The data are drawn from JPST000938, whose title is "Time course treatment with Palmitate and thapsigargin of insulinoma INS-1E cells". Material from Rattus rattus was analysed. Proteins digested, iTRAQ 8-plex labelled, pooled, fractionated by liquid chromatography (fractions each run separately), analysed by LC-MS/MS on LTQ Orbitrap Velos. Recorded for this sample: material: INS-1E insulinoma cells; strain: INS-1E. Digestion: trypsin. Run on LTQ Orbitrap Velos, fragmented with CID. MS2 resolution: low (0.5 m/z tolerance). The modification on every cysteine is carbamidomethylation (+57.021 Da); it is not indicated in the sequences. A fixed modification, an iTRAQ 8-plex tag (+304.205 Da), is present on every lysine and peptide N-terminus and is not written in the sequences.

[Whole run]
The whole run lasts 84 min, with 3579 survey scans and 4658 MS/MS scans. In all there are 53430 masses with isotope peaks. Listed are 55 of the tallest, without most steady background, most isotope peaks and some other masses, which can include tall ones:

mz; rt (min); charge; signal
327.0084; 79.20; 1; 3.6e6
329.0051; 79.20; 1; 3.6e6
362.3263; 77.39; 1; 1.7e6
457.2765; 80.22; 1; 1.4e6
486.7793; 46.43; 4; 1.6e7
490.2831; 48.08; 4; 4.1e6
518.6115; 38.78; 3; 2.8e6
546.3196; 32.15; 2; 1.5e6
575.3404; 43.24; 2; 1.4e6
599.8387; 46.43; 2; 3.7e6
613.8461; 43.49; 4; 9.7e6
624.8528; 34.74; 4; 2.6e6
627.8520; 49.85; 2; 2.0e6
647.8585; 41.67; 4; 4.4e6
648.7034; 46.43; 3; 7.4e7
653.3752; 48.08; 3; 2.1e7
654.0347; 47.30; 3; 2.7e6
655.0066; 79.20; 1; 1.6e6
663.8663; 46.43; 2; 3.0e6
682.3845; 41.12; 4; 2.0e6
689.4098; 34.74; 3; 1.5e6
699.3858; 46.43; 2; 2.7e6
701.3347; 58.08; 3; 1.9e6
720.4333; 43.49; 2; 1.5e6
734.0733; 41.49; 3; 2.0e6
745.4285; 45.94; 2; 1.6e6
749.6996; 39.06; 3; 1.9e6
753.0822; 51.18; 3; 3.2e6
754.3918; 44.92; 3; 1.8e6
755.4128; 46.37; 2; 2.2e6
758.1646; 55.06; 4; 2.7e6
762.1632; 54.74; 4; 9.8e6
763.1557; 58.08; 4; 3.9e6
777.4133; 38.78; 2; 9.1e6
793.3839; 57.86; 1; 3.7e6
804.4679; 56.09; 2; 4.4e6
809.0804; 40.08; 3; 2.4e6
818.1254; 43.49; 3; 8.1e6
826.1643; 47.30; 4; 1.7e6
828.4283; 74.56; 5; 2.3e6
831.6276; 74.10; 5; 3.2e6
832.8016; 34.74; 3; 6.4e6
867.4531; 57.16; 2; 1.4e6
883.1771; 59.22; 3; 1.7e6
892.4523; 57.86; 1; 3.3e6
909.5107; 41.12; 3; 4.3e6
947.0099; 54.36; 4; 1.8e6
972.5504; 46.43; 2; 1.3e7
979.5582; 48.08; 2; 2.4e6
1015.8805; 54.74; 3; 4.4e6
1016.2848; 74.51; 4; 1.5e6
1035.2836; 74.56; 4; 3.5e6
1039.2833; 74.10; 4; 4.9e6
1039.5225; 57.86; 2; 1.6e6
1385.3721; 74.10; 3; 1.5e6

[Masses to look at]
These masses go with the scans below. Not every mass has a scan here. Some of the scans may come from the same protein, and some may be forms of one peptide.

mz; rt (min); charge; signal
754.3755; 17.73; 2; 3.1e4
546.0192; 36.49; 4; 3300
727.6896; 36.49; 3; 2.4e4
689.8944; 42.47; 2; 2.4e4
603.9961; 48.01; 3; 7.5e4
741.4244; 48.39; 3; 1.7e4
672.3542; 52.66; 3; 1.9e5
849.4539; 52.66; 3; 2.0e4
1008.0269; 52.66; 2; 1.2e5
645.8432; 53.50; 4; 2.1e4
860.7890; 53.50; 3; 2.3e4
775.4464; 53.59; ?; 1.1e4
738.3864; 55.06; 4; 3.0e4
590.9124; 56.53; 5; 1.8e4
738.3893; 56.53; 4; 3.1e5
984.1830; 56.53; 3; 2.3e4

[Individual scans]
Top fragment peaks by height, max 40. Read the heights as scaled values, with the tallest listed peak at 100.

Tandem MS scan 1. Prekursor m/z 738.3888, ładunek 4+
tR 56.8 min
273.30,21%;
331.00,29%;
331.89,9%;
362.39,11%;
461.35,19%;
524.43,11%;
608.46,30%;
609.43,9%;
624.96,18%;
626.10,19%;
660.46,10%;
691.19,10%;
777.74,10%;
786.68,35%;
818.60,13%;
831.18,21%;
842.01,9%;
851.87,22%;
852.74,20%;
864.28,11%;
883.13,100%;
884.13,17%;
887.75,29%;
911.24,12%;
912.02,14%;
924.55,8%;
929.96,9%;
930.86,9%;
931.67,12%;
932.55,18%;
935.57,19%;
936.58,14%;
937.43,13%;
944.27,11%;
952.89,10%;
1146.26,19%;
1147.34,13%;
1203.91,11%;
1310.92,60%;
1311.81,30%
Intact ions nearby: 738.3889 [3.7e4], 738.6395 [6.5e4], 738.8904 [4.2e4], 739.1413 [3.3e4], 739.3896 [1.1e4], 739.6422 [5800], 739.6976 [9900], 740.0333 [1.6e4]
Ions assigned: 273.30 -> y_4 2+ | 660.46 -> y_5 +D | 331.00 -> y_5 2+ | 624.96 -> y_10 2+ | 786.68 -> y_13 2+ +PPE | 831.18 -> y_20 3+ | 362.39 -> b_1 +G | 461.35 -> b_2 +V | 608.46 -> b_3 +F | 818.60 -> b_5 +PL | 931.67 -> b_6 +L | 626.10 -> b_8 2+ +YR | 887.75 -> b_13 2+ | 944.27 -> b_14 2+ +I | 1146.26 -> b_17 2+ +W[Dioxidation]AD | 1203.91 -> b_18 2+ +D | 1310.92 -> b_20 2+ +VD | 842.01 -> y_14-H2O 2+ | 609.43 -> b_3 M+1
Plausible peptides:
#1 GVFPLLYREPPEAIW[Dioxidation]ADDVDRR	good, 85%

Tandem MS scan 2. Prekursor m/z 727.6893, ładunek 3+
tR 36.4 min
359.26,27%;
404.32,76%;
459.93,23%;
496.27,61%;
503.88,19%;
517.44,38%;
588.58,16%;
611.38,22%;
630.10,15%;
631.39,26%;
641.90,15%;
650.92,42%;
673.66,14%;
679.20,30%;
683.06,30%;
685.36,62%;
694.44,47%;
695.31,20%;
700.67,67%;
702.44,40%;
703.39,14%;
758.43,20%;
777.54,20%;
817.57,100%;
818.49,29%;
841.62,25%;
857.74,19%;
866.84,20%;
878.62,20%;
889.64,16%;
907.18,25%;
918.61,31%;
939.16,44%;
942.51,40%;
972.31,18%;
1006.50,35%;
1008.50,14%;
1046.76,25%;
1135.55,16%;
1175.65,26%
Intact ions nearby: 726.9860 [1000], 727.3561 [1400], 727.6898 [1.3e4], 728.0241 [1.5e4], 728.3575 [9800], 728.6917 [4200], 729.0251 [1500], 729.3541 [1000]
Ions assigned: 359.26 -> y_3 +ALR | 496.27 -> y_4 +H | 611.38 -> y_5 +D | 758.43 -> y_6 +M[Oxidation] | 1006.50 -> y_8 +TM[Oxidation] | 503.88 -> y_8 2+ | 1135.55 -> y_9 +E | 683.06 -> y_11 2+ +TQ | 889.64 -> y_15 2+ | 404.32 -> b_1 +V | 517.44 -> b_2 +L | 631.39 -> b_3 +N | 702.44 -> b_4 +A | 817.57 -> b_5 +D | 918.61 -> b_6 +T | 459.93 -> b_6 2+ | 1046.76 -> b_7 +Q | 1175.65 -> b_8 +E | 588.58 -> b_8 2+ | 630.10 -> b_9-H2O 2+ | 703.39 -> b_4 M+1 | 818.49 -> b_5 M+1
Plausible peptides:
#1 VLNADTQETM[Oxidation]M[Oxidation]DHALR	firm, 99%

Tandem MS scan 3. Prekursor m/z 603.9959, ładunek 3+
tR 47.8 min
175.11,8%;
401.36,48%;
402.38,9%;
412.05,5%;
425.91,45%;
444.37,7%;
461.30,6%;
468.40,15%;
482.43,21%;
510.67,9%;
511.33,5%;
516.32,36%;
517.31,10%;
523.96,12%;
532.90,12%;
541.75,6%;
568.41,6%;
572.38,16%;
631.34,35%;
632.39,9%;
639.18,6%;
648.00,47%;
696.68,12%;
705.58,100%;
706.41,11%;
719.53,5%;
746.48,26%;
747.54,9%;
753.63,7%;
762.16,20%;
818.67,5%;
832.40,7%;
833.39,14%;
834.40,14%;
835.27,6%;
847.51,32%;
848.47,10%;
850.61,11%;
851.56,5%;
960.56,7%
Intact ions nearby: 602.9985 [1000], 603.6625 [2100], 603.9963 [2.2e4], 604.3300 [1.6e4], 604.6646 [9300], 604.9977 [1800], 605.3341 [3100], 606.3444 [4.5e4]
Ions assigned: 175.11 -> y_1 +R | 401.36 -> y_3 +LL | 516.32 -> y_4 +D | 631.34 -> y_5 +D | 746.48 -> y_6 +D | 847.51 -> y_7 +T | 960.56 -> y_8 +L | 461.30 -> b_1 +R | 850.61 -> b_4 +QFN | 425.91 -> b_4 2+ | 482.43 -> b_5 2+ +L | 532.90 -> b_6 2+ +T | 648.00 -> b_8 2+ +DD | 705.58 -> b_9 2+ +D | 762.16 -> b_10 2+ +L | 818.67 -> b_11 2+ +L | 572.38 -> b_2-NH3 | 719.53 -> b_3-NH3 | 523.96 -> b_6-H2O 2+ | 696.68 -> b_9-H2O 2+ | 402.38 -> y_3 M+1 | 517.31 -> y_4 M+1 | 632.39 -> y_5 M+1 | 747.54 -> y_6 M+1 | 848.47 -> y_7 M+1 | 851.56 -> b_4 M+1
Plausible peptides:
#1 RQFNLTDDDLLR	firm, 99%

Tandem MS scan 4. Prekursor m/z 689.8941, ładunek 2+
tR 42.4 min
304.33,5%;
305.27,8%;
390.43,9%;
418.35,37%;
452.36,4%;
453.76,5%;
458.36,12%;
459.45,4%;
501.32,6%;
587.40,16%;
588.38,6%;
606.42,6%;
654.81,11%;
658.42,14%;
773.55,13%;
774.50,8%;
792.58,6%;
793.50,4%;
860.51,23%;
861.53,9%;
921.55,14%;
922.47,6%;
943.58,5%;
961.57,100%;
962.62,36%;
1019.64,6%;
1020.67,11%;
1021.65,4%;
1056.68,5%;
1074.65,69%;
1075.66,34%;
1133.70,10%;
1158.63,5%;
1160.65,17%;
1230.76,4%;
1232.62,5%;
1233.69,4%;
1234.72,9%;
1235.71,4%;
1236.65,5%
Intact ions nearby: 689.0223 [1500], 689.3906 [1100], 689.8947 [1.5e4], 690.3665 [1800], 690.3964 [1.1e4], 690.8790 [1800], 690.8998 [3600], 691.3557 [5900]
Ions assigned: 458.36 -> y_4 | 587.40 -> y_5 +E | 773.55 -> y_7 +GE | 860.51 -> y_8 +S | 961.57 -> y_9 +T | 418.35 -> b_1 +I | 606.42 -> b_3 +TS | 792.58 -> b_5 +GE | 921.55 -> b_6 +E | 1020.67 -> b_7 +V | 1133.70 -> b_8 +L | 943.58 -> y_9-H2O | 501.32 -> b_2-H2O | 390.43 -> a_1 | 459.45 -> y_4 M+1 | 793.50 -> b_5 M+1 | 861.53 -> y_8 M+1 | 922.47 -> b_6 M+1 | 962.62 -> y_9 M+1 | 1021.65 -> b_7 M+1
Plausible peptides:
#1 ITSGEEVLAR	firm, 99%

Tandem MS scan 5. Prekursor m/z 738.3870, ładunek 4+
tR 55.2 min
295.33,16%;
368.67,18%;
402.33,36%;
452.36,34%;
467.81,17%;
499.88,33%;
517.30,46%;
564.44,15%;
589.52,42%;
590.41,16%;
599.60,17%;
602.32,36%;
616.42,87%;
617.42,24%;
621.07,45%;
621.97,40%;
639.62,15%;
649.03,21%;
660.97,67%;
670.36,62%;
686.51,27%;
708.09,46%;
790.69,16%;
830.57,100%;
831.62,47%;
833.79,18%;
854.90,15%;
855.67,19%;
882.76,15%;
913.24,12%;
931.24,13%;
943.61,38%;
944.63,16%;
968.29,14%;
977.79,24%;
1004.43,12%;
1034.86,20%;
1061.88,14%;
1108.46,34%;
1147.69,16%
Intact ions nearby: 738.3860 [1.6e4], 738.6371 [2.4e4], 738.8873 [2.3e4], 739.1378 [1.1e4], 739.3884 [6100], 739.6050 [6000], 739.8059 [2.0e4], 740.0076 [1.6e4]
Ions assigned: 402.33 -> y_3 +VQR | 517.30 -> y_4 +D | 616.42 -> y_5 +V | 830.57 -> y_7 +TI | 943.61 -> y_8 +I | 1147.69 -> y_10 +GF | 790.69 -> y_11 2+ +K | 854.90 -> y_12 2+ +E | 1034.86 -> y_15 2+ +DED | 1108.46 -> y_16 2+ +F | 833.79 -> y_18 3+ +HM[Oxidation] | 452.36 -> b_1 +F | 589.52 -> b_2 +H | 295.33 -> b_2 2+ | 368.67 -> b_3 2+ +M[Oxidation] | 499.88 -> b_5 2+ +FD | 564.44 -> b_6 2+ +E | 686.51 -> b_8 2+ +DE | 602.32 -> b_9 3+ +K | 931.24 -> b_10 2+ +G | 621.07 -> b_10 3+ | 1004.43 -> b_11 2+ +F | 670.36 -> b_11 3+ | 708.09 -> b_12 3+ +I | 968.29 -> y_14-H2O 2+ | 590.41 -> b_2 M+1 | 617.42 -> y_5 M+1 | 831.62 -> y_7 M+1 | 944.63 -> y_8 M+1
Plausible peptides:
#1 FHM[Oxidation]FDEDEKGFITIVDVQR	firm, 99%

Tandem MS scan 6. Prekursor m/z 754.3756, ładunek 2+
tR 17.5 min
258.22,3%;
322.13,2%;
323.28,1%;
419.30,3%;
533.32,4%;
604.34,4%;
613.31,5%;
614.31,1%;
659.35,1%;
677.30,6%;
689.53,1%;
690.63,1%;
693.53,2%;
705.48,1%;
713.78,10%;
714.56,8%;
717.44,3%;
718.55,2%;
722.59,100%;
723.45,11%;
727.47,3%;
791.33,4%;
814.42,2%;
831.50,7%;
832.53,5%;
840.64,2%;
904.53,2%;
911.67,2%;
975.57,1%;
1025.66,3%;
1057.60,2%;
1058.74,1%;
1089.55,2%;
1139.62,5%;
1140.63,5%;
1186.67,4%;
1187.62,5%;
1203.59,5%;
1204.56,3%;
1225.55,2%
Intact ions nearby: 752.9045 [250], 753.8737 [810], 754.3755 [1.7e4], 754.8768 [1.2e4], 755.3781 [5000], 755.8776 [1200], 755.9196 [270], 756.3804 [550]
Ions assigned: 322.13 -> y_2 +M[Oxidation]R | 677.30 -> y_5 +PEE | 791.33 -> y_6 +N | 419.30 -> b_1 +N | 533.32 -> b_2 +N | 604.34 -> b_3 +A | 717.44 -> b_4 +L | 831.50 -> b_5 +N | 1057.60 -> b_7 +PE | 1186.67 -> b_8 +E | 659.35 -> y_5-H2O | 814.42 -> b_5-NH3 | 1058.74 -> b_7 M+1
Plausible peptides:
#1 NNALNPEEM[Oxidation]R	firm, 99%

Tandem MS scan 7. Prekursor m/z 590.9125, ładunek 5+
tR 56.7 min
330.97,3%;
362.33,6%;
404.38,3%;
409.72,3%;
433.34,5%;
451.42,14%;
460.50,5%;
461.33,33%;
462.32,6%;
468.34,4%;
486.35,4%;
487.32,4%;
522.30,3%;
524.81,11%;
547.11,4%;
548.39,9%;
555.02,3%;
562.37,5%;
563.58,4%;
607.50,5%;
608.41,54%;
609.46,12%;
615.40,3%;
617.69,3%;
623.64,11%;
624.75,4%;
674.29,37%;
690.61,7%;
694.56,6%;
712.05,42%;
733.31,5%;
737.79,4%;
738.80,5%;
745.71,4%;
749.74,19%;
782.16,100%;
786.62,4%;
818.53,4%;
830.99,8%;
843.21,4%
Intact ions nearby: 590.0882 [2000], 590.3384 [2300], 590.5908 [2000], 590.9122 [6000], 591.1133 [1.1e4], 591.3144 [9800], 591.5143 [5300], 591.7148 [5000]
Ions assigned: 786.62 -> y_13 2+ | 524.81 -> y_13 3+ | 674.29 -> y_16 3+ +YRE | 712.05 -> y_17 3+ +L | 749.74 -> y_18 3+ +L | 782.16 -> y_19 3+ +P | 362.33 -> b_1 +G | 461.33 -> b_2 +V | 608.41 -> b_3 +F | 818.53 -> b_5 +PL | 433.34 -> a_2 | 462.32 -> b_2 M+1 | 609.46 -> b_3 M+1
Plausible peptides:
#1 GVFPLLYREPPEAIW[Dioxidation]ADDVDRR	speculative, 30%

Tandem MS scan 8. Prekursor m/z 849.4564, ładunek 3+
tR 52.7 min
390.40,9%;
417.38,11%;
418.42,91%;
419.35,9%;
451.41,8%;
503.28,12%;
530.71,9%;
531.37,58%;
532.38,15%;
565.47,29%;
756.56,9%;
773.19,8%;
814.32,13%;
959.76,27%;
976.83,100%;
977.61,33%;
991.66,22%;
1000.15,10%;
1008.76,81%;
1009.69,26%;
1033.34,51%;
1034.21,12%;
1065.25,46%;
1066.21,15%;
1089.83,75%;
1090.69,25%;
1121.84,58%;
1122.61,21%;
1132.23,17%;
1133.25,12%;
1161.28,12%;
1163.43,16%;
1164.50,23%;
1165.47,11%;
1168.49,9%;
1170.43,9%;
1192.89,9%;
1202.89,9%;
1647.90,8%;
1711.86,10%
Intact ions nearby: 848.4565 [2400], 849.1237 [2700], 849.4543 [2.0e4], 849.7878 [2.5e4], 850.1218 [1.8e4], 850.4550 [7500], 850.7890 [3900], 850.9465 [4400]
Ions assigned: 451.41 -> y_1 +K | 565.47 -> y_2 +N | 773.19 -> y_10 2+ | 1008.76 -> y_14 2+ | 1065.25 -> y_15 2+ +L | 418.42 -> b_1 +L | 531.37 -> b_2 +L | 756.56 -> b_4 +PQ | 991.66 -> b_14 2+ | 390.40 -> a_1 | 419.35 -> b_1 M+1 | 532.38 -> b_2 M+1
Plausible peptides:
#1 LLPQVM[Oxidation]YLDGYDRD[Dehydrated]NK	speculative, 30%
#2 LLPQVM[Oxidation]YLDGYD[Dehydrated]RDNK	speculative, 25%
#3 LLPQVM[Oxidation]YLD[Dehydrated]GYDRDNK	speculative, 25%
The peaks do not settle the modification site.

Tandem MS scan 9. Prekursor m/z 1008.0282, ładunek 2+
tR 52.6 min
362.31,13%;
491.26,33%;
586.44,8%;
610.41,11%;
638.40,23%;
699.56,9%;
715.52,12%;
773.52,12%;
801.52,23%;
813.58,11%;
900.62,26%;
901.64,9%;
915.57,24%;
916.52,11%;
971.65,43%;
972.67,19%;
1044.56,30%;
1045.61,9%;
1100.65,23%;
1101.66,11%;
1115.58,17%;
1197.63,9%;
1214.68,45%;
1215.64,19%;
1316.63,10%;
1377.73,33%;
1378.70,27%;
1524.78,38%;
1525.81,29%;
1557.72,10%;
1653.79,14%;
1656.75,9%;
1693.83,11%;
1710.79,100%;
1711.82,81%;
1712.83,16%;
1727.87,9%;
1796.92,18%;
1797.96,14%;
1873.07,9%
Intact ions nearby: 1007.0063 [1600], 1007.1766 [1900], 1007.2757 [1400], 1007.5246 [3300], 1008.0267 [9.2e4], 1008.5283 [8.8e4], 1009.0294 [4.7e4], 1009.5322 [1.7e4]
Ions assigned: 586.44 -> y_5 | 699.56 -> y_6 +L | 813.58 -> y_7 +N | 900.62 -> y_8 +S | 971.65 -> y_9 +A | 1100.65 -> y_10 +E | 1214.68 -> y_11 +N | 1377.73 -> y_12 +Y | 1524.78 -> y_13 +F | 1653.79 -> y_14 +E | 362.31 -> b_1 +G | 491.26 -> b_2 +E | 638.40 -> b_3 +F | 801.52 -> b_4 +Y | 915.57 -> b_5 +N | 1044.56 -> b_6 +E | 1115.58 -> b_7 +A | 1316.63 -> b_9 +SN | 1557.72 -> b_11 +LQ | 1656.75 -> b_12 +V | 1727.87 -> b_13 +A | 1197.63 -> y_11-NH3 | 1710.79 -> b_13-NH3 | 610.41 -> a_3 | 773.52 -> a_4 | 901.64 -> y_8 M+1 | 916.52 -> b_5 M+1 | 972.67 -> y_9 M+1 | 1045.61 -> b_6 M+1 | 1101.66 -> y_10 M+1 | 1215.64 -> y_11 M+1 | 1378.70 -> y_12 M+1 | 1525.81 -> y_13 M+1 | 1711.82 -> b_13-NH3 M+1
Plausible peptides:
#1 GEFYNEASNLQVAIR	firm, 99%

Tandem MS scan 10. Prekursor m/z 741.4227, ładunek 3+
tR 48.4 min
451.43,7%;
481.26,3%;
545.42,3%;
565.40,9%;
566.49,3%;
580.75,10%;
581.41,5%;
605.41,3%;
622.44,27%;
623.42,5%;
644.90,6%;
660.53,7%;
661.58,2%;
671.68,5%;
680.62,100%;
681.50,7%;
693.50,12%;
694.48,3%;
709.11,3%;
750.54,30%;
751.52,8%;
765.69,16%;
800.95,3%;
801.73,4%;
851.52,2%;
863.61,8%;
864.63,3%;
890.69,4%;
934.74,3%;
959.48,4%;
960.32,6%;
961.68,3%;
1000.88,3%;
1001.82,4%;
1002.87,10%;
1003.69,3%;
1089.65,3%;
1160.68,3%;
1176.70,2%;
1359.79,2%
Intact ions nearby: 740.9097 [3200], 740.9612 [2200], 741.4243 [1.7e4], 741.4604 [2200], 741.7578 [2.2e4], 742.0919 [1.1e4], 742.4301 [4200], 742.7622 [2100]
Ions assigned: 451.43 -> y_1 +K | 565.40 -> y_2 +N | 622.44 -> y_3 +G | 693.50 -> y_4 +A | 750.54 -> y_5 +G | 863.61 -> y_6 +I | 934.74 -> y_7 +A | 660.53 -> b_3 +ELI | 890.69 -> b_5 +TE | 961.68 -> b_6 +A | 1089.65 -> b_7 +Q | 1160.68 -> b_8 +A | 580.75 -> b_8 2+ | 644.90 -> b_9 2+ +Q | 1359.79 -> b_10 +A | 680.62 -> b_10 2+ | 765.69 -> b_12 2+ +IG | 800.95 -> b_13 2+ +A | 605.41 -> y_3-NH3 | 566.49 -> y_2 M+1 | 623.42 -> y_3 M+1 | 661.58 -> b_3 M+1 | 694.48 -> y_4 M+1 | 751.52 -> y_5 M+1 | 864.63 -> y_6 M+1
Plausible peptides:
#1 ELITEAQAQAIGAGNK	firm, 99%

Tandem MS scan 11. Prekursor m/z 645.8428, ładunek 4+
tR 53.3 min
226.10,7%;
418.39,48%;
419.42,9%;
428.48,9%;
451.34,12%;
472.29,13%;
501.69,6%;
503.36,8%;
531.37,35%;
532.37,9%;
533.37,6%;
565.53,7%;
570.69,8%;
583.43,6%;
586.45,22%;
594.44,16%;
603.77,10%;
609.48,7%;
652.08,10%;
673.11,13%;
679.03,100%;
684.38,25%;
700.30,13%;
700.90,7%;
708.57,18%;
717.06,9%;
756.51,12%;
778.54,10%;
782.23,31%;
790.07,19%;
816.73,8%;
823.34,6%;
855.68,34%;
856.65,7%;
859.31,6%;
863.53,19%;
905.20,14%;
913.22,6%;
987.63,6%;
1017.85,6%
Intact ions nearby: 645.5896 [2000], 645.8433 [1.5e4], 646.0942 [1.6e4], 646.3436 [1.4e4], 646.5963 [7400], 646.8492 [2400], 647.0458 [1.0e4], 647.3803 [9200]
Ions assigned: 451.34 -> y_1 +K | 226.10 -> y_1 2+ | 565.53 -> y_2 +N | 586.45 -> y_7 2+ | 700.30 -> y_9 2+ +LD | 782.23 -> y_10 2+ +Y | 863.53 -> y_11 2+ +M[Dioxidation] | 913.22 -> y_12 2+ +V | 684.38 -> y_14 3+ +PQ | 418.39 -> b_1 +L | 531.37 -> b_2 +L | 756.51 -> b_4 +PQ | 855.68 -> b_5 +V | 428.48 -> b_5 2+ | 503.36 -> a_2 | 419.42 -> b_1 M+1 | 532.37 -> b_2 M+1 | 856.65 -> b_5 M+1
Plausible peptides:
#1 LLPQVM[Dioxidation]YLDGYDRDNK	good, 90%

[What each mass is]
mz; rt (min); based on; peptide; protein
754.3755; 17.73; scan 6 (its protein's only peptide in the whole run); NNALNPEEM[Oxidation]R; Kpna6 (rests on one peptide)
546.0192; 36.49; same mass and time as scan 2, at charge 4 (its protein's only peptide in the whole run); VLNADTQETM[Oxidation]M[Oxidation]DHALR; Apba2 (rests on one peptide)
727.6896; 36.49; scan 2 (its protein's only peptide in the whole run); VLNADTQETM[Oxidation]M[Oxidation]DHALR; Apba2 (rests on one peptide)
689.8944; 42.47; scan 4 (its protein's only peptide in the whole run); ITSGEEVLAR; Osbpl5 (rests on one peptide)
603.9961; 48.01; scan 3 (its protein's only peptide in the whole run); RQFNLTDDDLLR; Gbe1 (rests on one peptide)
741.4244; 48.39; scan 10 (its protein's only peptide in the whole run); ELITEAQAQAIGAGNK; Nom1 (rests on one peptide)
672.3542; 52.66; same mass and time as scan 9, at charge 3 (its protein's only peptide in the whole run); GEFYNEASNLQVAIR; Ndufv1 (rests on one peptide)
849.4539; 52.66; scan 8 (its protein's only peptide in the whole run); LLPQVM[Oxidation]YLDGYDRD[Dehydrated]NK (site uncertain); Anp32a (rests on one peptide)
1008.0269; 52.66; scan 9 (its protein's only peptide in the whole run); GEFYNEASNLQVAIR; Ndufv1 (rests on one peptide)
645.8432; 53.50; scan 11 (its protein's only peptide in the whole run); LLPQVM[Dioxidation]YLDGYDRDNK; Anp32a (rests on one peptide)
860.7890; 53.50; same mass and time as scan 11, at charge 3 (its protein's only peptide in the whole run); LLPQVM[Dioxidation]YLDGYDRDNK; Anp32a (rests on one peptide)
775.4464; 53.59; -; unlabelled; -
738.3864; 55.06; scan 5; FHM[Oxidation]FDEDEKGFITIVDVQR; Gpd2
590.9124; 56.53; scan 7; GVFPLLYREPPEAIW[Dioxidation]ADDVDRR (only a guess); Pklr, if the peptide is right
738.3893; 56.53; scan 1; GVFPLLYREPPEAIW[Dioxidation]ADDVDRR; Pklr
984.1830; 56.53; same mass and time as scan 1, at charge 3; GVFPLLYREPPEAIW[Dioxidation]ADDVDRR; Pklr